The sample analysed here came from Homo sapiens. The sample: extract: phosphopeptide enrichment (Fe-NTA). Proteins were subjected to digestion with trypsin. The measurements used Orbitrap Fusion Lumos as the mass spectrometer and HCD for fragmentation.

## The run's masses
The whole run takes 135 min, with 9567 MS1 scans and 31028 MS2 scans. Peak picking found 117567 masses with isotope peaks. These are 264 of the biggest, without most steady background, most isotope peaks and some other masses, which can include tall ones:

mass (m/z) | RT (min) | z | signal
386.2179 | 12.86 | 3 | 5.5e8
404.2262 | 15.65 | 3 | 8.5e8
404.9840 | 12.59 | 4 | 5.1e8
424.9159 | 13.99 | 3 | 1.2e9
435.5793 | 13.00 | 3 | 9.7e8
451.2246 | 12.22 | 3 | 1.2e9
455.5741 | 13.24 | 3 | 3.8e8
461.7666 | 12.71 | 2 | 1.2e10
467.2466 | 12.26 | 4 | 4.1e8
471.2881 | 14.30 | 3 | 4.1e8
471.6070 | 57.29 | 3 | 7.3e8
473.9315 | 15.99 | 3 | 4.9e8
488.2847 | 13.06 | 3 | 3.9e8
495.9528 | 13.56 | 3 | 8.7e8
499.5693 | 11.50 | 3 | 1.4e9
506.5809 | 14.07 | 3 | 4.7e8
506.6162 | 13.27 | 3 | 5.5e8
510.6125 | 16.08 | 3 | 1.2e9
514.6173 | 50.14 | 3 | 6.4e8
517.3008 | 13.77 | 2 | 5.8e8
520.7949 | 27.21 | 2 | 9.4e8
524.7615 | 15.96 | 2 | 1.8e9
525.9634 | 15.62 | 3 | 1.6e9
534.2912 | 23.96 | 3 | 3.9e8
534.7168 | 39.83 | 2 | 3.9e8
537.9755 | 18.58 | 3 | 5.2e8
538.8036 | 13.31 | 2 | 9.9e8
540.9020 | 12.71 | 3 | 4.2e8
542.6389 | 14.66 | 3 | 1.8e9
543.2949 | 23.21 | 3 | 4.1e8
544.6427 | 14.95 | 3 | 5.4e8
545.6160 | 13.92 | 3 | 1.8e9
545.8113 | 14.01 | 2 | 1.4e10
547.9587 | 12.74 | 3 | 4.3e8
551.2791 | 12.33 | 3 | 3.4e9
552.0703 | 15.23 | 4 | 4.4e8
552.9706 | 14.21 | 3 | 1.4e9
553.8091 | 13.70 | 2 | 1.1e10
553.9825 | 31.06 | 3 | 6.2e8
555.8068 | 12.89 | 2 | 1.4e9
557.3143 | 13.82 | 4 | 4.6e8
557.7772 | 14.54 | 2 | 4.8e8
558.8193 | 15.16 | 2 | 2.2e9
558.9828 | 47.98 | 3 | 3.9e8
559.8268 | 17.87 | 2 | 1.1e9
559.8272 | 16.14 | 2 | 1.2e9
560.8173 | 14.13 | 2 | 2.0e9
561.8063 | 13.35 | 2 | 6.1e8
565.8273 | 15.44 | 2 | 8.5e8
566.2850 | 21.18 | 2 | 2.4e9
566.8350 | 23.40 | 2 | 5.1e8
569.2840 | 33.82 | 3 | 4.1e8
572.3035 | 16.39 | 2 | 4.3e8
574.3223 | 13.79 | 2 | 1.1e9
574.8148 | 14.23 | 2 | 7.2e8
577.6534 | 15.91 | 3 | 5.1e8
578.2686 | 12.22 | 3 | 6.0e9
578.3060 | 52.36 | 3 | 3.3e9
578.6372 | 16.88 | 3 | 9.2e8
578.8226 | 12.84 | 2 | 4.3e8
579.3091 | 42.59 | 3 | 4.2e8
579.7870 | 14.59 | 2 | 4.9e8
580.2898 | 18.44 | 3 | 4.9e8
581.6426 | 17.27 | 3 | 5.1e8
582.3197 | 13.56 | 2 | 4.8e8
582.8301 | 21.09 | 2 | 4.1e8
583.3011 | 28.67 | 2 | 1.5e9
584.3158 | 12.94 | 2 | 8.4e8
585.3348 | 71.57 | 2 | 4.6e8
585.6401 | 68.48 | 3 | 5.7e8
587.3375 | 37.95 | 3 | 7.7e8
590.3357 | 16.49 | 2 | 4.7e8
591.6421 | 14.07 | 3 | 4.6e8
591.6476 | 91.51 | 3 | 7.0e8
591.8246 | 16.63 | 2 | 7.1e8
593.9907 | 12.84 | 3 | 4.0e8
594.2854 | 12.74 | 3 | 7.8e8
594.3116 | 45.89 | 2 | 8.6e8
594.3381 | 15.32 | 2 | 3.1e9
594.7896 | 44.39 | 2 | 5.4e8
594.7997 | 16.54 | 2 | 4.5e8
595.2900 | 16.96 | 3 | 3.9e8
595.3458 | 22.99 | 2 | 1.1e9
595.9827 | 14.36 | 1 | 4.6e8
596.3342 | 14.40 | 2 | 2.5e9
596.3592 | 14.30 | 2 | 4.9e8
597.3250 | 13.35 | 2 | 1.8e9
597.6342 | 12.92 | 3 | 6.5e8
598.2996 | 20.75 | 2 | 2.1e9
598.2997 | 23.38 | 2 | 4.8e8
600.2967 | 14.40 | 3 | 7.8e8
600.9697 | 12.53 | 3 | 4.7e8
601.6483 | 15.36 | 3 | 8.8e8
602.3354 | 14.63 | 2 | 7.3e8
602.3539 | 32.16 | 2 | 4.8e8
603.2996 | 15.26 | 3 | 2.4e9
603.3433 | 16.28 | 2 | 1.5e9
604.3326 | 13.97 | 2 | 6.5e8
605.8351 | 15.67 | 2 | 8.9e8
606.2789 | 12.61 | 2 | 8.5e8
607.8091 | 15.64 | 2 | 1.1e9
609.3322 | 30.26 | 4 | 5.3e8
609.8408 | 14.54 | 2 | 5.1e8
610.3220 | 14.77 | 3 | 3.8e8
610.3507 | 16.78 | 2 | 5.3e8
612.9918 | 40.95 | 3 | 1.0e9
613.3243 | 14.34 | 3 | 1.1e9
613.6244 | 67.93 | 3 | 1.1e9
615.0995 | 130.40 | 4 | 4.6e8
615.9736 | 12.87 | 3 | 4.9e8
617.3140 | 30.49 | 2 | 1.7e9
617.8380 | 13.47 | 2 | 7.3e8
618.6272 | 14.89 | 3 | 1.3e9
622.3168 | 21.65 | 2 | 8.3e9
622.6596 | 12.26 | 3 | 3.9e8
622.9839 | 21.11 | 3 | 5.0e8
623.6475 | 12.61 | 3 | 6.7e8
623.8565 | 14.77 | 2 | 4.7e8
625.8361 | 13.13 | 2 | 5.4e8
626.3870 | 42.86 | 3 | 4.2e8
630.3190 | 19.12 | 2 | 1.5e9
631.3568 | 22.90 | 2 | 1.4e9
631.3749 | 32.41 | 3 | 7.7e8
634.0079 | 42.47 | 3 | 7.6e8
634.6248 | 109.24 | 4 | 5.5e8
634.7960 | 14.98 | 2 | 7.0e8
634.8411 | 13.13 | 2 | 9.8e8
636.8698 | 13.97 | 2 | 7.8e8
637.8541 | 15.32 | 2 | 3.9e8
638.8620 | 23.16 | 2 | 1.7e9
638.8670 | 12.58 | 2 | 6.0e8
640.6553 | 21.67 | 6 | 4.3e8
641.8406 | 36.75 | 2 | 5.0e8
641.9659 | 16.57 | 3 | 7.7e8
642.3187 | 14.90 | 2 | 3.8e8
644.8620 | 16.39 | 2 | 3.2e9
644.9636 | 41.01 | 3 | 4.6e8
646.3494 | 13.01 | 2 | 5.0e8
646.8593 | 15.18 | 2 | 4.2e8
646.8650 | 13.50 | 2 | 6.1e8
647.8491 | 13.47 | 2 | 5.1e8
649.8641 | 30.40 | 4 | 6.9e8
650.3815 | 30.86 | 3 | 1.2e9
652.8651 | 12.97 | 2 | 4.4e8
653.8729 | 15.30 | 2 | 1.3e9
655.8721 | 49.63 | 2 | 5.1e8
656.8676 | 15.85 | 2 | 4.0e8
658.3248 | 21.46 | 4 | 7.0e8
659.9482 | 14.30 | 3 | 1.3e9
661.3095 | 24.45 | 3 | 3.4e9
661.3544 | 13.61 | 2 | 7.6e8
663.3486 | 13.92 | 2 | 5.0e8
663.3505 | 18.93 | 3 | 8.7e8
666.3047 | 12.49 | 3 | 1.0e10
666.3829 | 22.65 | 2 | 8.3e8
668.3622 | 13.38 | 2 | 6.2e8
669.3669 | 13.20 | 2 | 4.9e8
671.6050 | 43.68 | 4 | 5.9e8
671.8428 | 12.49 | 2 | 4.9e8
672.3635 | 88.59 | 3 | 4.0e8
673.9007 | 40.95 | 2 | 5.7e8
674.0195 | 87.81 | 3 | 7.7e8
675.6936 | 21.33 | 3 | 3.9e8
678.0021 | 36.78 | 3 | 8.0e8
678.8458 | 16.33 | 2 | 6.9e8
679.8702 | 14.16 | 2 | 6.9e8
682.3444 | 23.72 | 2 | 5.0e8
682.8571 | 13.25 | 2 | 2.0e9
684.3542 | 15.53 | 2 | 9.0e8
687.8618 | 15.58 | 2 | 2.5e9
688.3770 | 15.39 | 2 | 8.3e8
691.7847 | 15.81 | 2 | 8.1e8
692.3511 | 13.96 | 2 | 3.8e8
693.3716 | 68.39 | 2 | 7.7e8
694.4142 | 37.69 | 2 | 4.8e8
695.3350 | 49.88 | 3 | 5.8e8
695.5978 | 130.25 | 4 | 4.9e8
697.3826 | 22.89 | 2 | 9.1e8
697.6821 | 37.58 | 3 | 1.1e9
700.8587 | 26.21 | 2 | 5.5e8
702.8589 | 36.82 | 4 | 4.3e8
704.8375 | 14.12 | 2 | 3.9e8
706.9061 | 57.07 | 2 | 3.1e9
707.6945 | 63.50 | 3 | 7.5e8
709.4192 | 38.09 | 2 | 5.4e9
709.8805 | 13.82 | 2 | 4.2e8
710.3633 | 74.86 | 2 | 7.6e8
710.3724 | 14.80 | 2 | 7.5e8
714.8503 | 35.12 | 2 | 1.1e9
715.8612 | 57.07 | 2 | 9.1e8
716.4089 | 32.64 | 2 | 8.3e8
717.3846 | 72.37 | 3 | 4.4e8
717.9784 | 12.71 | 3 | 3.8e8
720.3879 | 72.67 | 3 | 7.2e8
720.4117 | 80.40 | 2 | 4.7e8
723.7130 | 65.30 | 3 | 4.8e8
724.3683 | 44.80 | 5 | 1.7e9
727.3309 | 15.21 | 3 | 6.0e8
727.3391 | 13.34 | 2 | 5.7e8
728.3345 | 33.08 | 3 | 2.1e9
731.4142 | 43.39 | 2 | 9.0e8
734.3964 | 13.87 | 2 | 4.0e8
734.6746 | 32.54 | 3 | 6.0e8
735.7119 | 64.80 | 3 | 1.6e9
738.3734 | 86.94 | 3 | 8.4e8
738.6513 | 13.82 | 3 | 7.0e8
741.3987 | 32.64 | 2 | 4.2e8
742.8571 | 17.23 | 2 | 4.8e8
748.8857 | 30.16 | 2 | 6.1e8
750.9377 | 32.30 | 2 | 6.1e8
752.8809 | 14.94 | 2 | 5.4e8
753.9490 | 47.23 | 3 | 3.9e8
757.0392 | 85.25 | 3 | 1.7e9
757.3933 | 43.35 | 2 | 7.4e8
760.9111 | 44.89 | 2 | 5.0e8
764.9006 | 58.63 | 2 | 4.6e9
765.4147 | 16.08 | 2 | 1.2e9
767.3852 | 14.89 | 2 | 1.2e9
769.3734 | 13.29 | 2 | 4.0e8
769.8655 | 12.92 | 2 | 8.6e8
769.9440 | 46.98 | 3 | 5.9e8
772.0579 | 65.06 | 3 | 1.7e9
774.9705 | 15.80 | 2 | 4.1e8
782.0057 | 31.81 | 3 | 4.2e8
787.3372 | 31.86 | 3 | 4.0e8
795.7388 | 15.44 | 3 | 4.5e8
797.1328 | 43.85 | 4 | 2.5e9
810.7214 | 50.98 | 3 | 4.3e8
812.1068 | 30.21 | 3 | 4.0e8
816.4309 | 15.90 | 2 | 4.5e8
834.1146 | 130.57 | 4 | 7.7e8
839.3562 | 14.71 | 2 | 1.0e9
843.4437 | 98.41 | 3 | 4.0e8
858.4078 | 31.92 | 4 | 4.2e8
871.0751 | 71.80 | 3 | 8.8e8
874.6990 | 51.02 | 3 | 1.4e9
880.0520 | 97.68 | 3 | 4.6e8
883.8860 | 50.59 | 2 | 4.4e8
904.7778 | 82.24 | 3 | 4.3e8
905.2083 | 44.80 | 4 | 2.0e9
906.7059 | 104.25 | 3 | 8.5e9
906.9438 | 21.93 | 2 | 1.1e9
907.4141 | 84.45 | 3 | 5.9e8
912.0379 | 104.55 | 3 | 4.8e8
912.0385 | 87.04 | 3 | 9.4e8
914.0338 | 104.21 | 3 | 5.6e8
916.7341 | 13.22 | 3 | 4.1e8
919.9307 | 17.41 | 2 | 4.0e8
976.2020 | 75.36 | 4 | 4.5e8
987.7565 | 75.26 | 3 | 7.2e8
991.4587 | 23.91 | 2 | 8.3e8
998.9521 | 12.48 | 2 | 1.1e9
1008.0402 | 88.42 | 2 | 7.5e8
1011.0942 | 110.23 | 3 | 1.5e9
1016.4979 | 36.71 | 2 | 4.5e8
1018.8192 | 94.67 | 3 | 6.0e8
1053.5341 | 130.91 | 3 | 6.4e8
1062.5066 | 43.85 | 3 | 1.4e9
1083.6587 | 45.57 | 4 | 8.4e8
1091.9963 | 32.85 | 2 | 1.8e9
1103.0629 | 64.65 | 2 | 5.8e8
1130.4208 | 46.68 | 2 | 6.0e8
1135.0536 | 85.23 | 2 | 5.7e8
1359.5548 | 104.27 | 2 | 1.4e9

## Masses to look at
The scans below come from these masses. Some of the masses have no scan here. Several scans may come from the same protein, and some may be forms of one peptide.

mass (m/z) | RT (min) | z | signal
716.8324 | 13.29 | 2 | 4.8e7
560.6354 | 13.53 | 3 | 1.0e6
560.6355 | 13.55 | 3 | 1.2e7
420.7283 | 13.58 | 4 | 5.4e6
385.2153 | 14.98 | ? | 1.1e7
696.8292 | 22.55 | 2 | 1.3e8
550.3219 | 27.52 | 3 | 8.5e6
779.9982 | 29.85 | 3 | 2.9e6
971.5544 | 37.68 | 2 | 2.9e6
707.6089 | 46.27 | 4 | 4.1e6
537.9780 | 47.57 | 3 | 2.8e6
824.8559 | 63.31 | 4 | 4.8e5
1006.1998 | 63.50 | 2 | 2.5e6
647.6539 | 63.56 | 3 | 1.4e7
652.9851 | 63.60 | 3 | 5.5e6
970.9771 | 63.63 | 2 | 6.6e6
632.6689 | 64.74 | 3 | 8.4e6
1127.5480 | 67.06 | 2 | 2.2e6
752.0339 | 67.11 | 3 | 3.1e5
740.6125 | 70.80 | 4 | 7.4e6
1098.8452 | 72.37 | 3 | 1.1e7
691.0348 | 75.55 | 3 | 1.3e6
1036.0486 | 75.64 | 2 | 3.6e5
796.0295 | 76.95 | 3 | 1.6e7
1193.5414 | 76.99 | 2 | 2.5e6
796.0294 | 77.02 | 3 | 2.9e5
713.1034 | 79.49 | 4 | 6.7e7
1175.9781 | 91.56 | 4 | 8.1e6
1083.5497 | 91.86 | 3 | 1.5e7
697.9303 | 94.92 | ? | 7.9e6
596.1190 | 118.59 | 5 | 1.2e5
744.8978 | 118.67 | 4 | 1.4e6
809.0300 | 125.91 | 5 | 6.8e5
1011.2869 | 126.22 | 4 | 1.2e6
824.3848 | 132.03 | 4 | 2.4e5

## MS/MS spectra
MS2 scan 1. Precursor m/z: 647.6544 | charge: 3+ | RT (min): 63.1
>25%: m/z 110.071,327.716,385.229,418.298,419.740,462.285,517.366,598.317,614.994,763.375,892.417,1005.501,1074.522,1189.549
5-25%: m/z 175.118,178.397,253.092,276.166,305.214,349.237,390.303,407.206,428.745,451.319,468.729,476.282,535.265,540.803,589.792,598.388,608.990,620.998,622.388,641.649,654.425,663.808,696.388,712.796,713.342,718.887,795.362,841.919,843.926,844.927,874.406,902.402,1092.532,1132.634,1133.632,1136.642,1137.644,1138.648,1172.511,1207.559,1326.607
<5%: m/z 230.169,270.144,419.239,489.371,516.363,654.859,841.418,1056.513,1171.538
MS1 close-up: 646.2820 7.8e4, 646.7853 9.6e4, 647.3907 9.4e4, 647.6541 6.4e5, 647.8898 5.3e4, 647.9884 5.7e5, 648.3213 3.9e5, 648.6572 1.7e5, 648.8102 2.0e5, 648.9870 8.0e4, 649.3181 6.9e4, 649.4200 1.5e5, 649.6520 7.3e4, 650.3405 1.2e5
Peptide call: [TMTpro]-LVHDS[Phospho]LEDLQMTR
Chance of being right: 99%
Peak labels:
175.12 → y1+ +R
276.17 → y2+ +T
407.21 → y3+ +M
535.27 → y4+ +Q
763.38 → y6+ +DL
892.42 → y7+ +E
1005.50 → y8+ +L
712.80 → y11++ +HDS[Phospho]
418.30 → b1+ +[TMTpro]-L
517.37 → b2+ +V
654.43 → b3+ +H
327.72 → b3++
385.23 → b4++ +D
468.73 → b5++ +S[Phospho]
589.79 → b7++ +LE
874.41 → y7-H2O+
1074.52 → y9-H3PO4+
1189.55 → y10-H3PO4+
1326.61 → y11-H3PO4+
663.81 → y11-H3PO4++
713.34 → y12-H3PO4++
419.74 → b5-H3PO4++
476.28 → b6-H3PO4++
540.80 → b7-H3PO4++
598.32 → b8-H3PO4++
654.86 → b9-H3PO4++
718.89 → b10-H3PO4++
390.30 → a1+
489.37 → a2+
614.99 → p-H3PO4+++
641.65 → p-H2O+++
253.09 → internal-HD
110.07 → Imm-H
305.21 → tag ion

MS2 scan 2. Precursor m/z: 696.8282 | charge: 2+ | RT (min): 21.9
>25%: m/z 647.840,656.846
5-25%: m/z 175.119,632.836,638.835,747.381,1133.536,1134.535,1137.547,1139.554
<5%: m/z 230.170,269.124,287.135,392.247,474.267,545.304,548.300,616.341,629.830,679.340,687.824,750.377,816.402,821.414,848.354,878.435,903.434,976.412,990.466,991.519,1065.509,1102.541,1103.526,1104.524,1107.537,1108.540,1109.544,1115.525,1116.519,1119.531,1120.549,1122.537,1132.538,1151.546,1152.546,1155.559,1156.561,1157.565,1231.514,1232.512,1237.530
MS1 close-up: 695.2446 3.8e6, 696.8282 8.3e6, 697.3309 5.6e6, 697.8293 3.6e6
Peptide call: [TMTpro]-SSS[Phospho]MAAGLER
Chance of being right: 75%
Could also be: [TMTpro]-SS[Phospho]SMAAGLER [20%]
Same sequence; the site is what is uncertain.
Peak labels (first sequence):
175.12 → y1+ +R
474.27 → y4+ +GLE
545.30 → y5+ +A
616.34 → y6+ +A
747.38 → y7+ +M
392.25 → b1+ +[TMTpro]-S
848.35 → b5+
976.41 → b7+ +AG
287.14 → y2-NH3+
816.40 → y8-H3PO4+
903.43 → y9-H3PO4+
548.30 → b3-H3PO4+
679.34 → b4-H3PO4+
750.38 → b5-H3PO4+
821.41 → b6-H3PO4+
878.44 → b7-H3PO4+
991.52 → b8-H3PO4+
647.84 → p-H3PO4++
687.82 → p-H2O++

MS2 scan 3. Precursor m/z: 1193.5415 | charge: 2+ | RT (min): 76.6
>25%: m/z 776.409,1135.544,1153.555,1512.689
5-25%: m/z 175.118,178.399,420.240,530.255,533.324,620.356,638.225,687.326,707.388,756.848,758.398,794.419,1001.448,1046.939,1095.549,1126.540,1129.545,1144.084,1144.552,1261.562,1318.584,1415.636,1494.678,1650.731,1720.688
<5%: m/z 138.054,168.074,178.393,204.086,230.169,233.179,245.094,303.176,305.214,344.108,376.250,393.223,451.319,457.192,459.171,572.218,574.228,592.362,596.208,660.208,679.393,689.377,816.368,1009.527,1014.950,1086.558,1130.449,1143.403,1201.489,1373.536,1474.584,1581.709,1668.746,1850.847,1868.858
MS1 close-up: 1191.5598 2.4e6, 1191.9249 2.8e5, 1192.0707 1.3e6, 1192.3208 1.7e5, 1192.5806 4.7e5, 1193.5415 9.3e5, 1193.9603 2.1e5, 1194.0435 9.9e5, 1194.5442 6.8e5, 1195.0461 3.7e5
Peptide call: [TMTpro]-DLSSS[Phospho]PPGPYGQEMYAFR
Chance of being right: 99%
Peak labels:
175.12 → y1+ +R
393.22 → y3+ +AF
687.33 → y5+ +MY
816.37 → y6+ +E
1001.45 → y8+ +GQ
1261.56 → y10+ +PY
1318.58 → y11+ +G
1415.64 → y12+ +P
1512.69 → y13+ +P
756.85 → y13++
420.24 → b1+ +[TMTpro]-D
533.32 → b2+ +L
620.36 → b3+ +S
707.39 → b4+ +S
1494.68 → y13-H2O+
1581.71 → y14-H3PO4+
1668.75 → y15-H3PO4+
1868.86 → y17-H3PO4+
689.38 → b4-H2O+
776.41 → b5-H3PO4+
592.36 → a3+
679.39 → a4+
1144.55 → p-H3PO4++
305.21 → tag ion

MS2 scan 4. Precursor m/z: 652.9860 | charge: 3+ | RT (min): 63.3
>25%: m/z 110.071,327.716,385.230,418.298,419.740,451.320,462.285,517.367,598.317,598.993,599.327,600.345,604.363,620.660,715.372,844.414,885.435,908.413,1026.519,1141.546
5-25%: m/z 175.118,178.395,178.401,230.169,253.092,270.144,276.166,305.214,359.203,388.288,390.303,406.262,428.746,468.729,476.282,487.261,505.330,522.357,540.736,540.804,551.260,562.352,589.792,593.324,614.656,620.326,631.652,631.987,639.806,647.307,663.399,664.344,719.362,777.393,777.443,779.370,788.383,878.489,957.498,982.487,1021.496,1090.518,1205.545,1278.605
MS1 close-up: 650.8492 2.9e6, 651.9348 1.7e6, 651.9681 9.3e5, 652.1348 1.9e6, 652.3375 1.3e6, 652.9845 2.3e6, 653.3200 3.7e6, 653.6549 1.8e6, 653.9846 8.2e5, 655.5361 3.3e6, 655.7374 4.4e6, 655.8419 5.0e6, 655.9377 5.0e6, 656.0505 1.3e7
Relative to scan 1, this peptide measures about 15.99 Da heavier. The peaks in common include scan 1's b1+, b2+, b3++, b4++, b5++, b7++, y1+ and y2+. Moved by the same mass: scan 1's y4+ to 551.26, y6+ to 779.37, y7+ to 908.41, y8+ to 1021.50.
Peptide call: [TMTpro]-LVHDS[Phospho]LEDLQM[Oxidation]TR
Chance of being right: 99%
Peak labels:
175.12 → y1+ +R
276.17 → y2+ +T
551.26 → y4+ +QM[Oxidation]
664.34 → y5+ +L
779.37 → y6+ +D
908.41 → y7+ +E
1021.50 → y8+ +L
418.30 → b1+ +[TMTpro]-L
517.37 → b2+ +V
327.72 → b3++ +H
385.23 → b4++ +D
468.73 → b5++ +S[Phospho]
589.79 → b7++ +LE
647.31 → b8++ +D
359.20 → y3-CH4SO+
487.26 → y4-CH4SO+
600.35 → y5-CH4SO+
715.37 → y6-CH4SO+
844.41 → y7-CH4SO+
957.50 → y8-CH4SO+
1090.52 → y9-H3PO4+
1205.55 → y10-H3PO4+
419.74 → b5-H3PO4++
476.28 → b6-H3PO4++
540.80 → b7-H3PO4++
598.32 → b8-H3PO4++
390.30 → a1+
620.33 → p-H3PO4+++
631.65 → p-CH4SO+++
253.09 → internal-HD
110.07 → Imm-H
305.21 → tag ion

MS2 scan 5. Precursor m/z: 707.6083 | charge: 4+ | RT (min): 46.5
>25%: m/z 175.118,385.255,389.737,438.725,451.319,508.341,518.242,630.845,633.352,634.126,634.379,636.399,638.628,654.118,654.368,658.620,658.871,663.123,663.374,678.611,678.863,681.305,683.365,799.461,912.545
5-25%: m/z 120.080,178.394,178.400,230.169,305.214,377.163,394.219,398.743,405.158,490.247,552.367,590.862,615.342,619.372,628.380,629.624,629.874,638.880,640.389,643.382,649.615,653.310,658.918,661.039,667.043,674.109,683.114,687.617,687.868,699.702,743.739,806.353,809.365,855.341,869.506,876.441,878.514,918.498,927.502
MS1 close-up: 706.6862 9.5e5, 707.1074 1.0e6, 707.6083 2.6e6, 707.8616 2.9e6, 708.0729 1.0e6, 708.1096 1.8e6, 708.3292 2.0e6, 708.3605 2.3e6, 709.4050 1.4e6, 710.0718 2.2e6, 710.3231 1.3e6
Peptide call: [TMTpro]-SGTT[Phospho]PK[TMTpro]PVINST[Phospho]PGRT[Phospho]PLR
Chance of being right: 15%
Could also be: [TMTpro]-S[Phospho]GTTPK[TMTpro]PVINST[Phospho]PGRT[Phospho]PLR [5%]; [TMTpro]-SGTT[Phospho]PK[TMTpro]PVINS[Phospho]TPGRT[Phospho]PLR [5%]
Same sequence; the site is what is uncertain.
Peak labels (first sequence):
175.12 → y1+ +R
385.26 → y3+ +PL
876.44 → y7+
438.73 → y7++
699.70 → y15+++
630.85 → b6++
389.74 → y7-H3PO4++
633.35 → b4-H3PO4+
927.50 → b12-H3PO4++
683.11 → p-H3PO4++++
305.21 → tag ion
683.37 → p-H3PO4++++ M+1

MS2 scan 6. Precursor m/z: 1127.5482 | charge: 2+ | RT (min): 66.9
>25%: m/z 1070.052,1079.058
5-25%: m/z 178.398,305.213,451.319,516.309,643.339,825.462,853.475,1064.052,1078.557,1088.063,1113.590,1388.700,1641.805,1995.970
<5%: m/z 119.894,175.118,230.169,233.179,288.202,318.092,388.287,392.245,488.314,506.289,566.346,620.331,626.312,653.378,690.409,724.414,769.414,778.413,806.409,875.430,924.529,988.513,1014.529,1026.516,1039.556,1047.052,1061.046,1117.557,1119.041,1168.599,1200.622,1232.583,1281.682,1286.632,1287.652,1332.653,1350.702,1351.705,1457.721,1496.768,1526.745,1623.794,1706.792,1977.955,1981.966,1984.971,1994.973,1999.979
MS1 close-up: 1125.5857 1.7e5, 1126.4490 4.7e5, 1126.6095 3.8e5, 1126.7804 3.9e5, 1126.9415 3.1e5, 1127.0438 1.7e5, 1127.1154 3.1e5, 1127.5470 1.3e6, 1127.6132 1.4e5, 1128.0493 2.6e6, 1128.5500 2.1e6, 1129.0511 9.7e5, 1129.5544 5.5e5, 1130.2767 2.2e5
Peptide call: [TMTpro]-SNNWS[Phospho]LEDVTASDK[TMTpro]
Chance of being right: 99%
Peak labels:
451.32 → y1+ +K[TMTpro]
566.35 → y2+ +D
653.38 → y3+ +S
724.41 → y4+ +A
825.46 → y5+ +T
924.53 → y6+ +V
1039.56 → y7+ +D
1168.60 → y8+ +E
1281.68 → y9+ +L
392.25 → b1+ +[TMTpro]-S
506.29 → b2+ +N
620.33 → b3+ +N
806.41 → b4+ +W
1350.70 → y10-H3PO4+
875.43 → b5-H3PO4+
988.51 → b6-H3PO4+
1117.56 → b7-H3PO4+
1232.58 → b8-H3PO4+
778.41 → a4+
1078.56 → p-H3PO4++
1119.04 → p-NH3++
305.21 → tag ion
1351.71 → y10-H3PO4+ M+1

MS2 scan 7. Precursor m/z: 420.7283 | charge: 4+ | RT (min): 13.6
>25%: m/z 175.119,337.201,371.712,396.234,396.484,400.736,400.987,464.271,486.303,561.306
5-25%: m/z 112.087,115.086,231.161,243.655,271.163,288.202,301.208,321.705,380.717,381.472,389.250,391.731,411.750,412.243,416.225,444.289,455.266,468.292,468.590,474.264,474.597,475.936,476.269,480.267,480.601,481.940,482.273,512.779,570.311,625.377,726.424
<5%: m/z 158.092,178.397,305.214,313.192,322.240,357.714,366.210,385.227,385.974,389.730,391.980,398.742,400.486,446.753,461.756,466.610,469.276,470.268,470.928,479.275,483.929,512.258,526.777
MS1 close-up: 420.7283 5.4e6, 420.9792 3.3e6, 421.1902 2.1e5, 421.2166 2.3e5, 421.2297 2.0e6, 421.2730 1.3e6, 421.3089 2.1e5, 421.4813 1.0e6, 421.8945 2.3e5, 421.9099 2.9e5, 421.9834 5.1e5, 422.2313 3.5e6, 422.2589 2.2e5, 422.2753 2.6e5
Peptide call: [TMTpro]-RPDS[Phospho]PTRPTLR
Chance of being right: 95%
Peak labels:
175.12 → y1+ +R
288.20 → y2+ +L
389.25 → y3+ +T
486.30 → y4+ +P
243.66 → y4++
321.71 → y5++ +R
231.16 → b1++ +[TMTpro]-R
337.20 → b3++ +PD
158.09 → y1-NH3+
468.29 → y4-H2O+
469.28 → y4-NH3+
625.38 → y5-NH3+
313.19 → y5-NH3++
726.42 → y6-NH3+
411.75 → y7-H2O++
412.24 → y7-NH3++
455.27 → y8-H3PO4++
512.78 → y9-H3PO4++
561.31 → y10-H3PO4++
371.71 → b4-H3PO4++
396.23 → p-H3PO4++++
416.23 → p-H2O++++
112.09 → Imm-R-NH3
305.21 → tag ion
396.48 → p-H3PO4++++ M+1

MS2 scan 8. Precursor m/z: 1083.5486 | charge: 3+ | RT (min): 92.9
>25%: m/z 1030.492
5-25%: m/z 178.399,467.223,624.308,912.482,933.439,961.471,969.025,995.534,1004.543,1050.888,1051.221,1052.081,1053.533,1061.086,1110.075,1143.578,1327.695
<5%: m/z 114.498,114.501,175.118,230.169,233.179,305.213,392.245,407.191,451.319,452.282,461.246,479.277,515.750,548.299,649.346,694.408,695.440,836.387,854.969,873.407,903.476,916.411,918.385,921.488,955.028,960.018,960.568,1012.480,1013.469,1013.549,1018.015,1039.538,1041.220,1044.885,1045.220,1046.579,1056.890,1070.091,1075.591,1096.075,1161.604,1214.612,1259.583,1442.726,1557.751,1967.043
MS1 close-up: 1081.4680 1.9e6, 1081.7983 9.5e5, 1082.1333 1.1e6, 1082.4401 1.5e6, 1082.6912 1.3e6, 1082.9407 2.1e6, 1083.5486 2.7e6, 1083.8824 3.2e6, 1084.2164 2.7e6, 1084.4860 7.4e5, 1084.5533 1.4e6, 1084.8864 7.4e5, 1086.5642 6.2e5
Peptide call: [TMTpro]-SSS[Phospho]TGNLLDK[TMTpro]DDLAIPPPDYGAASR
Chance of being right: 75%
Could also be: [TMTpro]-SSST[Phospho]GNLLDK[TMTpro]DDLAIPPPDYGAASR [20%]
Same sequence; the site is what is uncertain.
Peak labels (first sequence):
175.12 → y1+ +R
461.25 → y5+
624.31 → y6+ +Y
836.39 → y8+ +PD
933.44 → y9+ +P
467.22 → y9++
1030.49 → y10+ +P
515.75 → y10++
1143.58 → y11+ +I
1214.61 → y12+ +A
1327.70 → y13+ +L
1442.73 → y14+ +D
1557.75 → y15+ +D
995.53 → y16++ +K[TMTpro]
392.25 → b1+ +[TMTpro]-S
479.28 → b2+ +S
918.39 → b6+
1259.58 → b9+ +LLD
961.47 → b12++ +K[TMTpro]DD
1018.02 → b13++ +L
1053.53 → b14++ +A
1110.08 → b15++ +I
916.41 → y9-NH3+
1012.48 → y10-H2O+
548.30 → b3-H3PO4+
649.35 → b4-H3PO4+
1013.47 → b7-H2O+
1046.58 → b8-H3PO4+
1161.60 → b9-H3PO4+
854.97 → b11-H3PO4++
912.48 → b12-H3PO4++
969.03 → b13-H3PO4++
1004.54 → b14-H3PO4++
1061.09 → b15-H3PO4++
1050.89 → p-H3PO4+++
407.19 → internal-PPPD
305.21 → tag ion
1051.22 → p-H3PO4+++ M+1

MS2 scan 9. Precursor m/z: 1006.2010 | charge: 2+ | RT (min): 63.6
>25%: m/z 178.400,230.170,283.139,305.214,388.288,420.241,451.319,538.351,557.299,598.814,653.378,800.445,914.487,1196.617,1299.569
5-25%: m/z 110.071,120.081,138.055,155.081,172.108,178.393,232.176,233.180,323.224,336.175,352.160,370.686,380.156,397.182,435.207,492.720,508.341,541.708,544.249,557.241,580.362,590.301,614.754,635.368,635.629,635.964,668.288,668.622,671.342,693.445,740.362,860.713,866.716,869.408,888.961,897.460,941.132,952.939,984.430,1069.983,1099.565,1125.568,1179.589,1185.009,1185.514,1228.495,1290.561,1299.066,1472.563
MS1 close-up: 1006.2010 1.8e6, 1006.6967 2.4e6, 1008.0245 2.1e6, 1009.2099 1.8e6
Peptide call: not identified

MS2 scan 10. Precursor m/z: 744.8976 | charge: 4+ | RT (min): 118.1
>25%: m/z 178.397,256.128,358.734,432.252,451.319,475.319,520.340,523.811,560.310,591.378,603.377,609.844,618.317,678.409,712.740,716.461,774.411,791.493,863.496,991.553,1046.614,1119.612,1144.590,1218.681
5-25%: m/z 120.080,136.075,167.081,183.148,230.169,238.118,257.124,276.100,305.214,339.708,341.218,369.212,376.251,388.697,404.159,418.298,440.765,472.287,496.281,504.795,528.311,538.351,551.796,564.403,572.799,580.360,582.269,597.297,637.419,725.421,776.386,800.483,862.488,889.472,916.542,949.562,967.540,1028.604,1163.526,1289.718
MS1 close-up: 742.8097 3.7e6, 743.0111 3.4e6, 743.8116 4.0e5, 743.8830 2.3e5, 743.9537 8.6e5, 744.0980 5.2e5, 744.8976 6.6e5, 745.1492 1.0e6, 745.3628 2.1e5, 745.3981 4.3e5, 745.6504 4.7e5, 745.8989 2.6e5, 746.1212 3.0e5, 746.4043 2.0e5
Peptide call: [TMTpro]-AVQLM[Oxidation]QQVASNGATLPSALSAS[Phospho]K[TMTpro]
Chance of being right: 99%
Peak labels:
451.32 → y1+ +K[TMTpro]
618.32 → y2+ +S[Phospho]
776.39 → y4+ +SA
388.70 → y4++
889.47 → y5+ +L
1144.59 → y8+ +PSA
572.80 → y8++
376.25 → b1+ +[TMTpro]-A
475.32 → b2+ +V
603.38 → b3+ +Q
716.46 → b4+ +L
863.50 → b5+ +M[Oxidation]
991.55 → b6+ +Q
1119.61 → b7+ +Q
1218.68 → b8+ +V
1289.72 → b9+ +A
520.34 → y2-H3PO4+
591.38 → y3-H3PO4+
678.41 → y4-H3PO4+
339.71 → y4-H3PO4++
791.49 → y5-H3PO4+
949.56 → y7-H3PO4+
1046.61 → y8-H3PO4+
523.81 → y8-H3PO4++
238.12 → internal-PSA-H2O
256.13 → internal-PSA
257.12 → internal-QQ
276.10 → internal-M[Oxidation]Q
341.22 → internal-VQL
369.21 → internal-LPSA
404.16 → internal-M[Oxidation]QQ
305.21 → tag ion

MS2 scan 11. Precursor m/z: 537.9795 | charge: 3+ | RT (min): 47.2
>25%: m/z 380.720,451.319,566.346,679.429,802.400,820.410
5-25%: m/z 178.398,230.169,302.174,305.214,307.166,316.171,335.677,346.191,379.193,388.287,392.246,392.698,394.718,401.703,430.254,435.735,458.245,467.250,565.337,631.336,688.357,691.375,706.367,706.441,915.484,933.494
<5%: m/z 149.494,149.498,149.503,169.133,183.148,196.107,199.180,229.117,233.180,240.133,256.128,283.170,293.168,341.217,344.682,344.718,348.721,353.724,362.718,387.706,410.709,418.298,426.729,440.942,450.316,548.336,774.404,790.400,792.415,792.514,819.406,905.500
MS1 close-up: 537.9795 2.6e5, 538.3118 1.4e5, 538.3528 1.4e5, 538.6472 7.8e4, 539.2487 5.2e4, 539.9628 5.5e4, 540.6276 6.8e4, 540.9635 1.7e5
Peptide call: [TMTpro]-SS[Dehydrated]STGNLLDK[TMTpro]
Chance of being right: 35%
Could also be: [TMTpro]-SSS[Dehydrated]TGNLLDK[TMTpro] [35%]; [TMTpro]-SSST[Dehydrated]GNLLDK[TMTpro] [15%]
Same sequence; the site is what is uncertain.
Peak labels (first sequence):
451.32 → y1+ +K[TMTpro]
566.35 → y2+ +D
679.43 → y3+ +L
792.51 → y4+ +L
392.25 → b1+ +[TMTpro]-S
706.37 → b5+
820.41 → b6+ +N
933.49 → b7+ +L
548.34 → y2-H2O+
631.34 → b4-H2O+
688.36 → b5-H2O+
802.40 → b6-H2O+
915.48 → b7-H2O+
792.42 → a6+
905.50 → a7+
229.12 → internal-LD
341.22 → internal-NLL
305.21 → tag ion

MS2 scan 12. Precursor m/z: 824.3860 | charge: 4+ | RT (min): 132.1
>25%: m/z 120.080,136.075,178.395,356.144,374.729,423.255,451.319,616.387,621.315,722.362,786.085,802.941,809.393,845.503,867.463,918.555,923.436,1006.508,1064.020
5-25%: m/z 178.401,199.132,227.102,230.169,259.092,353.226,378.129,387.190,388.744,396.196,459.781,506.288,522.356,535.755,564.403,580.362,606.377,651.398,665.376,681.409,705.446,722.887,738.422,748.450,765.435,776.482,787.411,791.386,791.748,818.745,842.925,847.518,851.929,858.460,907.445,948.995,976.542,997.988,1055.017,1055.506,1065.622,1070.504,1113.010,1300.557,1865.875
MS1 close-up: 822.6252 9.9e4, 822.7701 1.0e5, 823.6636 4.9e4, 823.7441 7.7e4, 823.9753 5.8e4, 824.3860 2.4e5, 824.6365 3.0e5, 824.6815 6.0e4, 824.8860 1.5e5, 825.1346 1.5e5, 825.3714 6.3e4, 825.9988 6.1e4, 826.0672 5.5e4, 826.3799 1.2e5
Peptide call: [TMTpro]-GSGDTSNFDDYEEEDIRVS[Phospho]ITEK[TMTpro]
Chance of being right: 70%
Could also be: [TMTpro]-GSGDTSNFDDYEEEDIRVSIT[Phospho]EK[TMTpro] [30%]
Same sequence; the site is what is uncertain.
Peak labels (first sequence):
451.32 → y1+ +K[TMTpro]
580.36 → y2+ +E
681.41 → y3+ +T
665.38 → y8++
722.89 → y9++ +D
787.41 → y10++ +E
851.93 → y11++ +E
997.99 → y13++ +YE
1055.51 → y14++ +D
1113.01 → y15++ +D
506.29 → b3+ +[TMTpro]-GSG
621.32 → b4+ +D
722.36 → b5+ +T
809.39 → b6+ +S
923.44 → b7+ +N
1070.50 → b8+ +F
1300.56 → b10+ +DD
776.48 → y4-H2O+
388.74 → y4-H2O++
616.39 → y8-H3PO4++
738.42 → y10-H3PO4++
802.94 → y11-H3PO4++
842.93 → y11-H2O++
867.46 → y12-H3PO4++
907.45 → y12-H2O++
949.00 → y13-H3PO4++
1006.51 → y14-H3PO4++
1064.02 → y15-H3PO4++
791.39 → b6-H2O+
259.09 → internal-EE
378.13 → internal-FDD
120.08 → Imm-F
136.08 → Imm-Y

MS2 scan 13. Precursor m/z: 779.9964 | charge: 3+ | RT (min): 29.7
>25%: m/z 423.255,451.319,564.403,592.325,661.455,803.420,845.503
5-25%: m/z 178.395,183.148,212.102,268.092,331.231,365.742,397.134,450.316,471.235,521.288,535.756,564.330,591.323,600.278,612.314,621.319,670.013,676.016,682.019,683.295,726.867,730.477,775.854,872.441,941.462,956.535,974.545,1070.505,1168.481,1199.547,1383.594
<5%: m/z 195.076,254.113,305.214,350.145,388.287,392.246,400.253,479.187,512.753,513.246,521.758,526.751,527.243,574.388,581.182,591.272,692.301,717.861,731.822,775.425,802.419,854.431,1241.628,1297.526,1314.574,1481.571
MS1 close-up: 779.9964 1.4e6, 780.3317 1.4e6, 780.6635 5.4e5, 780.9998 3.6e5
Peptide call: [TMTpro]-SEAPNS[Phospho]S[Phospho]EEDS[Phospho]PIK[TMTpro]
Chance of being right: 98%
Peak labels:
451.32 → y1+ +K[TMTpro]
564.40 → y2+ +I
661.46 → y3+ +P
331.23 → y3++
392.25 → b1+ +[TMTpro]-S
521.29 → b2+ +E
592.33 → b3+ +A
803.42 → b5+ +PN
730.48 → y4-H3PO4+
365.74 → y4-H3PO4++
845.50 → y5-H3PO4+
423.26 → y5-H3PO4++
974.55 → y6-H3PO4+
872.44 → b6-H3PO4+
1168.48 → b8-H3PO4+
1297.53 → b9-H3PO4+
564.33 → a3+
775.43 → a5+
212.10 → internal-PN
305.21 → tag ion

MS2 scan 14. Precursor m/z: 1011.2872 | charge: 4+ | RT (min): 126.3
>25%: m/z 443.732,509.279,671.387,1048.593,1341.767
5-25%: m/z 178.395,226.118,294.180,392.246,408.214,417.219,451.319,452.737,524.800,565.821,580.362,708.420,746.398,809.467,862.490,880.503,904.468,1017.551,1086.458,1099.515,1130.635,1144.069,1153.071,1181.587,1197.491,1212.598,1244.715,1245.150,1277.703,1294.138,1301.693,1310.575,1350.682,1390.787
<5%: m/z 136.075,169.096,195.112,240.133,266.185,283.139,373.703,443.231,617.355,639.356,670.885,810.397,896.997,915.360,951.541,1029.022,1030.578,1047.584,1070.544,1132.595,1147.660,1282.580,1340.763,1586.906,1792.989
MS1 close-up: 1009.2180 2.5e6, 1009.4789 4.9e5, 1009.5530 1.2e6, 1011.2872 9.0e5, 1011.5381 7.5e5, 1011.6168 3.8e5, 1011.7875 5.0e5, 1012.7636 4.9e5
Peptide call: [TMTpro]-SPQESALLFIPVHS[Phospho]PSTEGPQLPPVPAATQEK[TMTpro] at M+1
Chance of being right: 95%
Peak labels:
451.32 → y1+ +K[TMTpro]
580.36 → y2+ +E
708.42 → y3+ +Q
809.47 → y4+ +T
880.50 → y5+ +A
951.54 → y6+ +A
1048.59 → y7+ +P
524.80 → y7++
1147.66 → y8+ +V
1244.72 → y9+ +P
1341.77 → y10+ +P
671.39 → y10++
392.25 → b1+ +[TMTpro]-S
617.36 → b3+ +PQ
746.40 → b4+ +E
904.47 → b6+ +SA
1017.55 → b7+ +L
1130.64 → b8+ +L
1277.70 → b9+ +F
1390.79 → b10+ +I
1586.91 → b12+ +PV
862.49 → b13++ +H
1153.07 → b18++
1181.59 → b19++ +G
1294.14 → b21++ +PQ
1350.68 → b22++ +L
1030.58 → y7-H2O+
565.82 → y8-NH3++
1792.99 → b14-H3PO4+
897.00 → b14-H3PO4++
1029.02 → b16-H2O++
1144.07 → b18-H2O++
1132.60 → b19-H3PO4++
1245.15 → b21-H3PO4++
1301.69 → b22-H3PO4++
169.10 → internal-PA
195.11 → internal-PP
226.12 → internal-PQ
240.13 → internal-PAA
283.14 → internal-GPQ
294.18 → internal-PPV

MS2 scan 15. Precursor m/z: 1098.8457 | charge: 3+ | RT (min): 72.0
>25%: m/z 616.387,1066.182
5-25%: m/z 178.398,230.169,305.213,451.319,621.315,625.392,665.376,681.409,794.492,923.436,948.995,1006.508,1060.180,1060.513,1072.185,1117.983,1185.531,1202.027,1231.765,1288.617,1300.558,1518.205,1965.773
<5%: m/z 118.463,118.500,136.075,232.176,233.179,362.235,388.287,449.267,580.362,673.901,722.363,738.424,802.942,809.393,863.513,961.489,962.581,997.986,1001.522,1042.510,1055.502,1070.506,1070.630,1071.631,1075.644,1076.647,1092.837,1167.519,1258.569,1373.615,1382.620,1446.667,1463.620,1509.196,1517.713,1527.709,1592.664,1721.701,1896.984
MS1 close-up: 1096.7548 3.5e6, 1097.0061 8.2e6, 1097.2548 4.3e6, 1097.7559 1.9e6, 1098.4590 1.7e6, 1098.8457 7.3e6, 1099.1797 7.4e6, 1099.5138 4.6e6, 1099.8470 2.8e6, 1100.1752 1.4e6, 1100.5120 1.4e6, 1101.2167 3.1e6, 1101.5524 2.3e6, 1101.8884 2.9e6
Peptide call: [TMTpro]-GSGDTSNFDDYEEEDIRVS[Phospho]ITEK[TMTpro]
Chance of being right: 99%
Peak labels:
451.32 → y1+ +K[TMTpro]
580.36 → y2+ +E
681.41 → y3+ +T
794.49 → y4+ +I
961.49 → y5+ +S[Phospho]
665.38 → y8++ +IRV
997.99 → y13++
1055.50 → y14++ +D
362.24 → b1+ +[TMTpro]-G
449.27 → b2+ +S
621.32 → b4+ +GD
722.36 → b5+ +T
809.39 → b6+ +S
923.44 → b7+ +N
1070.51 → b8+ +F
1185.53 → b9+ +D
1300.56 → b10+ +D
1463.62 → b11+ +Y
1592.66 → b12+ +E
1721.70 → b13+ +E
1965.77 → b15+ +ED
1117.98 → b17++ +IR
1167.52 → b18++ +V
863.51 → y5-H3PO4+
962.58 → y6-H3PO4+
1231.77 → y8-H3PO4+
616.39 → y8-H3PO4++
673.90 → y9-H3PO4++
738.42 → y10-H3PO4++
802.94 → y11-H3PO4++
1896.98 → y13-H3PO4+
949.00 → y13-H3PO4++
1006.51 → y14-H3PO4++
1288.62 → y19-H3PO4++
1202.03 → b19-H3PO4++
1258.57 → b20-H3PO4++
1373.62 → b22-H3PO4++
1042.51 → a8+
1066.18 → p-H3PO4+++
1092.84 → p-H2O+++
136.08 → Imm-Y
305.21 → tag ion

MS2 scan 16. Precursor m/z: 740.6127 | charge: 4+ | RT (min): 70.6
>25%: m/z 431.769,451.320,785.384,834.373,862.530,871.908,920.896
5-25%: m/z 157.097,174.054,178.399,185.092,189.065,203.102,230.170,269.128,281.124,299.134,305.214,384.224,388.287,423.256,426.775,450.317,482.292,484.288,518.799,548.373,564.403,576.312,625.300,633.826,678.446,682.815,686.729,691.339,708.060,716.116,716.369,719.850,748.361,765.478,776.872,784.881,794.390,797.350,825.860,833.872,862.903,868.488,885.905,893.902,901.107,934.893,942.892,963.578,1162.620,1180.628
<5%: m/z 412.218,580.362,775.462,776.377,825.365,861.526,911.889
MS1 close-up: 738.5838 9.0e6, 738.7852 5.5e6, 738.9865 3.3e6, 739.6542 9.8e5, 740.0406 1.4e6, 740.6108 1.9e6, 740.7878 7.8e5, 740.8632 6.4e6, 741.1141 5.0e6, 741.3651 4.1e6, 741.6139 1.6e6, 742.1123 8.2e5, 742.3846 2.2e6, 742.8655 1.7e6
Peptide call: unassigned

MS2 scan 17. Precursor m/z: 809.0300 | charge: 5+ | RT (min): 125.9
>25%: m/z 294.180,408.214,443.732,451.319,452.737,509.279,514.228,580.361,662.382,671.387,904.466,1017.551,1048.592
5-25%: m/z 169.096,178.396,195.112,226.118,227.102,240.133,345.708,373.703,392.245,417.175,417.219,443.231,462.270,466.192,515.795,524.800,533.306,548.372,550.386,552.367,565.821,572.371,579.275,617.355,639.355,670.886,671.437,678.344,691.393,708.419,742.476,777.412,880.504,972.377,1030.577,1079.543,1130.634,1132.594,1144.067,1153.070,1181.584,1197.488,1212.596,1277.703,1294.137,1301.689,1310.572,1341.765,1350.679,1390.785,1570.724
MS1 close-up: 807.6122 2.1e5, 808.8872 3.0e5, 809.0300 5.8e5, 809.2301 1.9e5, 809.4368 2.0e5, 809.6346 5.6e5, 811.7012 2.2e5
Peptide call: [TMTpro]-SPQESALLFIPVHS[Phospho]PSTEGPQLPPVPAATQEK[TMTpro]
Chance of being right: 80%
Could also be: [TMTpro]-SPQESALLFIPVHSPS[Phospho]TEGPQLPPVPAATQEK[TMTpro] [15%]
Same sequence; the site is what is uncertain.
Peak labels (first sequence):
451.32 → y1+ +K[TMTpro]
580.36 → y2+ +E
708.42 → y3+ +Q
880.50 → y5+ +AT
1048.59 → y7+ +PA
524.80 → y7++
1341.77 → y10+ +PPV
671.39 → y10++
392.25 → b1+ +[TMTpro]-S
617.36 → b3+ +PQ
904.47 → b6+ +ESA
1017.55 → b7+ +L
1130.63 → b8+ +L
1277.70 → b9+ +F
1390.79 → b10+ +I
1153.07 → b18++
1181.58 → b19++ +G
1294.14 → b21++ +PQ
1350.68 → b22++ +L
691.39 → y3-NH3+
345.71 → y3-H2O++
1030.58 → y7-H2O+
515.80 → y7-H2O++
565.82 → y8-NH3++
662.38 → y10-H2O++
1079.54 → b17-H2O++
1144.07 → b18-H2O++
1132.59 → b19-H3PO4++
1301.69 → b22-H3PO4++
169.10 → internal-PA
195.11 → internal-PP
226.12 → internal-PQ
240.13 → internal-PAA
294.18 → internal-PPV
462.27 → internal-PPVPA
533.31 → internal-PQLPP

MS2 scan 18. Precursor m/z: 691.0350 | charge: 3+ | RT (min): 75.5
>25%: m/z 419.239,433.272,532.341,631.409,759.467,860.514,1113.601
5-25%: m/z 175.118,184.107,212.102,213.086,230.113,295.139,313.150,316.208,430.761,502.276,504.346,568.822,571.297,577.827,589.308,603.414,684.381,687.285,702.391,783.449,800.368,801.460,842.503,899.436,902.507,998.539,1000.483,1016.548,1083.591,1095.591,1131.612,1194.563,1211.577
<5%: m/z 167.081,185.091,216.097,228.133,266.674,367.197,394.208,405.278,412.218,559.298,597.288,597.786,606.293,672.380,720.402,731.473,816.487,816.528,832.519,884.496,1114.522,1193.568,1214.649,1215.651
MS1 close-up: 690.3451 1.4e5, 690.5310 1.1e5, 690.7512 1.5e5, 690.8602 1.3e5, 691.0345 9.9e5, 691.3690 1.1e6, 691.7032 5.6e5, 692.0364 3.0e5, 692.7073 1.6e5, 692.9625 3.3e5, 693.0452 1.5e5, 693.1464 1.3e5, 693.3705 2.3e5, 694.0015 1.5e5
Peptide call: [TMTpro]-QVVQTPNTVLST[Phospho]PFR
Chance of being right: 95%
Peak labels:
175.12 → y1+ +R
419.24 → y3+ +PF
687.29 → y5+ +ST[Phospho]
800.37 → y6+ +L
899.44 → y7+ +V
1000.48 → y8+ +T
1114.52 → y9+ +N
1211.58 → y10+ +P
606.29 → y10++
433.27 → b1+ +[TMTpro]-Q
532.34 → b2+ +V
631.41 → b3+ +V
759.47 → b4+ +Q
860.51 → b5+ +T
502.28 → y4-H3PO4+
589.31 → y5-H3PO4+
702.39 → y6-H3PO4+
801.46 → y7-H3PO4+
902.51 → y8-H3PO4+
1016.55 → y9-H3PO4+
1113.60 → y10-H3PO4+
1193.57 → y10-H2O+
1194.56 → y10-NH3+
597.29 → y10-H2O++
1214.65 → y11-H3PO4+
842.50 → b5-H2O+
405.28 → a1+
504.35 → a2+
603.41 → a3+
731.47 → a4+
832.52 → a5+
184.11 → internal-PN-CO
212.10 → internal-PN
216.10 → internal-NT
228.13 → internal-VQ
230.11 → internal-QT
295.14 → internal-TPN-H2O
313.15 → internal-TPN
412.22 → internal-PNTV
597.79 → y10-H2O++ M+1
1215.65 → y11-H3PO4+ M+1

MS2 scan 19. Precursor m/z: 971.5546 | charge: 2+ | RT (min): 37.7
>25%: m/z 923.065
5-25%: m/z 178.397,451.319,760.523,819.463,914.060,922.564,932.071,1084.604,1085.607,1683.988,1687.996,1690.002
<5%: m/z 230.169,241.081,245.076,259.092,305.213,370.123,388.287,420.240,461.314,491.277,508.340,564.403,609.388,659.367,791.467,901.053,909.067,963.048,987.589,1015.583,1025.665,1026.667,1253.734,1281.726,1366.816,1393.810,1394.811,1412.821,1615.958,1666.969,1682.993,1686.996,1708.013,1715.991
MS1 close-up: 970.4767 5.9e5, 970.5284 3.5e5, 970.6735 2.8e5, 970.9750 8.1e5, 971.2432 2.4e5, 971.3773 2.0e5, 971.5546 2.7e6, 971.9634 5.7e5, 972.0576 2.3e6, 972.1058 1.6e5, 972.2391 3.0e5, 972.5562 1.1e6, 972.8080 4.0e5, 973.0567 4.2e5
Peptide call: [TMTpro]-RQTEPVS[Phospho]PVLK[TMTpro]
Chance of being right: 99%
Peak labels:
451.32 → y1+ +K[TMTpro]
564.40 → y2+ +L
760.52 → y4+ +PV
461.31 → b1+ +[TMTpro]-R
819.46 → b4+ +QTE
1015.58 → b6+ +PV
1025.67 → y7-H3PO4+
1084.60 → b7-H3PO4+
1393.81 → b10-H3PO4+
791.47 → a4+
987.59 → a6+
922.56 → p-H3PO4++
305.21 → tag ion
1026.67 → y7-H3PO4+ M+1
1085.61 → b7-H3PO4+ M+1
1394.81 → b10-H3PO4+ M+1

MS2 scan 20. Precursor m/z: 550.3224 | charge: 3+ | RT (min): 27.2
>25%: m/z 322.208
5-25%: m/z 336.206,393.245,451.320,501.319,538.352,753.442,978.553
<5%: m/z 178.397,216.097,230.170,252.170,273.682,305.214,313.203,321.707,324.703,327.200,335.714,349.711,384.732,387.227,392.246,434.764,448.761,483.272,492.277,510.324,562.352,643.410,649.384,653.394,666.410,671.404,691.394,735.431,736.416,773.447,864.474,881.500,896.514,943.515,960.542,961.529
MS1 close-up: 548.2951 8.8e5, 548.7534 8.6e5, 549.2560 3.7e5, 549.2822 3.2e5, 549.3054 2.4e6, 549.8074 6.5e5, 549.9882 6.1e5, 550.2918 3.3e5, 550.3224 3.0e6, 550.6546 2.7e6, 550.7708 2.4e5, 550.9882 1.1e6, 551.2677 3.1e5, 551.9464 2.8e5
Peptide call: [TMTpro]-SLS[Dehydrated]PPQSQSK[TMTpro]
Chance of being right: 85%
Peak labels:
451.32 → y1+ +K[TMTpro]
538.35 → y2+ +S
666.41 → y3+ +Q
753.44 → y4+ +S
881.50 → y5+ +Q
978.55 → y6+ +P
392.25 → b1+ +[TMTpro]-S
671.40 → b4+ +LS[Dehydrated]P
896.51 → b6+ +PQ
649.38 → y3-NH3+
324.70 → y3-H2O++
735.43 → y4-H2O+
736.42 → y4-NH3+
864.47 → y5-NH3+
960.54 → y6-H2O+
961.53 → y6-NH3+
653.39 → b4-H2O+
643.41 → a4+
305.21 → tag ion

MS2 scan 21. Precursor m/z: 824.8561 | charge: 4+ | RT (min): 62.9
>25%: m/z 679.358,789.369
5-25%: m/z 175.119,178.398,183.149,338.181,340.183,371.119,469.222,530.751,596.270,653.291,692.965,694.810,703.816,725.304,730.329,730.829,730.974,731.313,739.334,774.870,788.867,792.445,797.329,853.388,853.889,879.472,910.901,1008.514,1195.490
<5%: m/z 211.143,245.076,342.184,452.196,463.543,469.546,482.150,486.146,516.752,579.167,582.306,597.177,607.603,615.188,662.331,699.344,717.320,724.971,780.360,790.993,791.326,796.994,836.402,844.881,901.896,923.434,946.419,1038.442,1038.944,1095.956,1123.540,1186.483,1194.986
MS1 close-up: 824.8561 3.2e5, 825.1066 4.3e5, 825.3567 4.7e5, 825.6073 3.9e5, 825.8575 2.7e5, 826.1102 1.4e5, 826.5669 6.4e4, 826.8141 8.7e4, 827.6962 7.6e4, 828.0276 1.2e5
Peptide call: [TMTpro]-SC[Carbamidomethyl]FHSHMNTAVEDAS[Phospho]DDESIPIMYR
Chance of being right: 99%
Peak labels:
175.12 → y1+ +R
338.18 → y2+ +Y
469.22 → y3+ +M
582.31 → y4+ +I
679.36 → y5+ +P
340.18 → y5++
792.45 → y6+ +I
879.47 → y7+ +S
1008.51 → y8+ +E
1123.54 → y9+ +D
699.34 → b3+ +[TMTpro]-SC[Carbamidomethyl]F
836.40 → b4+ +H
923.43 → b5+ +S
530.75 → b6++ +H
596.27 → b7++ +M
653.29 → b8++ +N
703.82 → b9++ +T
469.55 → b9+++
739.33 → b10++ +A
788.87 → b11++ +V
853.39 → b12++ +E
910.90 → b13++ +D
607.60 → b13+++
946.42 → b14++ +A
452.20 → y3-NH3+
662.33 → y5-NH3+
694.81 → b9-H2O++
730.33 → b10-H2O++
780.36 → b11-NH3++
844.88 → b12-NH3++
901.90 → b13-H2O++
1038.44 → b16-H3PO4++
1095.96 → b17-H3PO4++
183.15 → internal-IP-CO
211.14 → internal-IP
245.08 → internal-ED
342.18 → internal-PIM
730.83 → b10-H2O++ M+1
789.37 → b11++ M+1
853.89 → b12++ M+1
1038.94 → b16-H3PO4++ M+1

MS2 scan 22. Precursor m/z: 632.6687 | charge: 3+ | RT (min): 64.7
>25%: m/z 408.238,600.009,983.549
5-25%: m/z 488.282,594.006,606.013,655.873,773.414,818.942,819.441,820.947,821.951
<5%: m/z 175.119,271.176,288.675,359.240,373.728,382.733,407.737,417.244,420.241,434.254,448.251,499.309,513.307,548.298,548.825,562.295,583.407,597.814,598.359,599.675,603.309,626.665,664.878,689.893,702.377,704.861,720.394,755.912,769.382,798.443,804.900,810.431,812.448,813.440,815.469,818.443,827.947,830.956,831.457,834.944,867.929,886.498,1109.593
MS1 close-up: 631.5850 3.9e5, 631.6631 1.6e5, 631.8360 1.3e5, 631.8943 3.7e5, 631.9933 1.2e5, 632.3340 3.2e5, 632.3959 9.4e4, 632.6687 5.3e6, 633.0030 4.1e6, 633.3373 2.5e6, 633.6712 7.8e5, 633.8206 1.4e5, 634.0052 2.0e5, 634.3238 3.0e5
Peptide call: [TMTpro]-DRLGS[Phospho]PLAVDEALR
Chance of being right: 99%
Peak labels:
175.12 → y1+ +R
359.24 → y3+ +AL
488.28 → y4+ +E
603.31 → y5+ +D
702.38 → y6+ +V
773.41 → y7+ +A
886.50 → y8+ +L
983.55 → y9+ +P
420.24 → b1+ +[TMTpro]-D
288.68 → b2++ +R
373.73 → b4++ +LG
562.30 → b7++ +S[Phospho]PL
597.81 → b8++ +A
704.86 → b10++ +VD
769.38 → b11++ +E
804.90 → b12++ +A
271.18 → y2-NH3+
1109.59 → y11-H3PO4+
689.89 → y13-H3PO4++
815.47 → b5-H3PO4+
408.24 → b5-H3PO4++
513.31 → b7-H3PO4++
548.83 → b8-H3PO4++
598.36 → b9-H3PO4++
655.87 → b10-H3PO4++
720.39 → b11-H3PO4++
755.91 → b12-H3PO4++
812.45 → b13-H3PO4++
600.01 → p-H3PO4+++
626.67 → p-H2O+++

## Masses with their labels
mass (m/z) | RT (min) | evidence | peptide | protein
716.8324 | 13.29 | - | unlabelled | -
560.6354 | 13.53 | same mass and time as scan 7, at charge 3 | [TMTpro]-RPDS[Phospho]PTRPTLR | MICAL3
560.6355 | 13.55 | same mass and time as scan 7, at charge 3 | [TMTpro]-RPDS[Phospho]PTRPTLR | MICAL3
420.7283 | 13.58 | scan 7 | [TMTpro]-RPDS[Phospho]PTRPTLR | MICAL3
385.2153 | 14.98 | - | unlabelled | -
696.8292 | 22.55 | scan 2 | [TMTpro]-SSS[Phospho]MAAGLER (site uncertain) | BAIAP2
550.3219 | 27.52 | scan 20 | [TMTpro]-SLS[Dehydrated]PPQSQSK[TMTpro] | BAIAP2
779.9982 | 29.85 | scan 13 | [TMTpro]-SEAPNS[Phospho]S[Phospho]EEDS[Phospho]PIK[TMTpro] | ZZZ3
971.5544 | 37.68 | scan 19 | [TMTpro]-RQTEPVS[Phospho]PVLK[TMTpro] | ZZZ3
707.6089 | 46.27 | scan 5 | [TMTpro]-SGTT[Phospho]PK[TMTpro]PVINST[Phospho]PGRT[Phospho]PLR (only a guess) | CDC5L, if the peptide is right
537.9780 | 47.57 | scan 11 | [TMTpro]-SS[Dehydrated]STGNLLDK[TMTpro] (site uncertain) | BAIAP2
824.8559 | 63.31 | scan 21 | [TMTpro]-SC[Carbamidomethyl]FHSHMNTAVEDAS[Phospho]DDESIPIMYR | ZZZ3
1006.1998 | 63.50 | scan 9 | unlabelled | -
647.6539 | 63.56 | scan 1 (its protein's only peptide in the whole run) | [TMTpro]-LVHDS[Phospho]LEDLQMTR | ATP13A3 (rests on one peptide)
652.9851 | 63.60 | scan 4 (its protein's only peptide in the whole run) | [TMTpro]-LVHDS[Phospho]LEDLQM[Oxidation]TR | ATP13A3 (rests on one peptide)
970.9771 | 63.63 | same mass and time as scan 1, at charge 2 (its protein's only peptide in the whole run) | [TMTpro]-LVHDS[Phospho]LEDLQMTR | ATP13A3 (rests on one peptide)
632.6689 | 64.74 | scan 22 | [TMTpro]-DRLGS[Phospho]PLAVDEALR | MICAL3
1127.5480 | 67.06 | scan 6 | [TMTpro]-SNNWS[Phospho]LEDVTASDK[TMTpro] | MELK
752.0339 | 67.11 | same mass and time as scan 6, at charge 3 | [TMTpro]-SNNWS[Phospho]LEDVTASDK[TMTpro] | MELK
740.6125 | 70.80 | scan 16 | unlabelled | -
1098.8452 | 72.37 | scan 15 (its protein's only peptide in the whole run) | [TMTpro]-GSGDTSNFDDYEEEDIRVS[Phospho]ITEK[TMTpro] | PRKACB (rests on one peptide)
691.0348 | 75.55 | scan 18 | [TMTpro]-QVVQTPNTVLST[Phospho]PFR | CDC5L
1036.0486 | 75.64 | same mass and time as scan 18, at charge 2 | [TMTpro]-QVVQTPNTVLST[Phospho]PFR | CDC5L
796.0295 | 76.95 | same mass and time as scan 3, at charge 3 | [TMTpro]-DLSSS[Phospho]PPGPYGQEMYAFR | PRKAB2
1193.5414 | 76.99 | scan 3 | [TMTpro]-DLSSS[Phospho]PPGPYGQEMYAFR | PRKAB2
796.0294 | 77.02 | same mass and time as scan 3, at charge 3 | [TMTpro]-DLSSS[Phospho]PPGPYGQEMYAFR | PRKAB2
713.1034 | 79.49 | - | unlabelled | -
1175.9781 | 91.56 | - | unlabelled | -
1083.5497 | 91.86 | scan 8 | [TMTpro]-SSS[Phospho]TGNLLDK[TMTpro]DDLAIPPPDYGAASR (site uncertain) | BAIAP2
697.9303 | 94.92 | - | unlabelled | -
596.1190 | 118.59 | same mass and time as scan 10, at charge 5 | [TMTpro]-AVQLM[Oxidation]QQVASNGATLPSALSAS[Phospho]K[TMTpro] | BAIAP2
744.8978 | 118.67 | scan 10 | [TMTpro]-AVQLM[Oxidation]QQVASNGATLPSALSAS[Phospho]K[TMTpro] | BAIAP2
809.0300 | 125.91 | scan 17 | [TMTpro]-SPQESALLFIPVHS[Phospho]PSTEGPQLPPVPAATQEK[TMTpro] (site uncertain) | MICAL3
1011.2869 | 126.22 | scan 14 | [TMTpro]-SPQESALLFIPVHS[Phospho]PSTEGPQLPPVPAATQEK[TMTpro] at M+1 | MICAL3
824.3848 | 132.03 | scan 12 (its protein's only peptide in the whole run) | [TMTpro]-GSGDTSNFDDYEEEDIRVS[Phospho]ITEK[TMTpro] (site uncertain) | PRKACB (rests on one peptide)

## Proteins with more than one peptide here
- Scans 2, 8, 10, 11 and 20: 5 peptides of BAR/IMD domain-containing adapter protein 2 (BAIAP2, Q9UQB8). These scans cover residues 240-262, 323-332, 364-373 and 452-476 of its 552 residues.
- Scans 7, 14, 17 and 22: 3 peptides of [F-actin]-monooxygenase MICAL3 (MICAL3, Q7RTP6). These scans cover residues 1160-1191, 1306-1319 and 1646-1656 of its 2002 residues.
- Scans 13, 19 and 21: 3 peptides of ZZ-type zinc finger-containing protein 3 (ZZZ3, Q8IYH5). These scans cover residues 107-117, 125-138 and 763-787 of its 903 residues.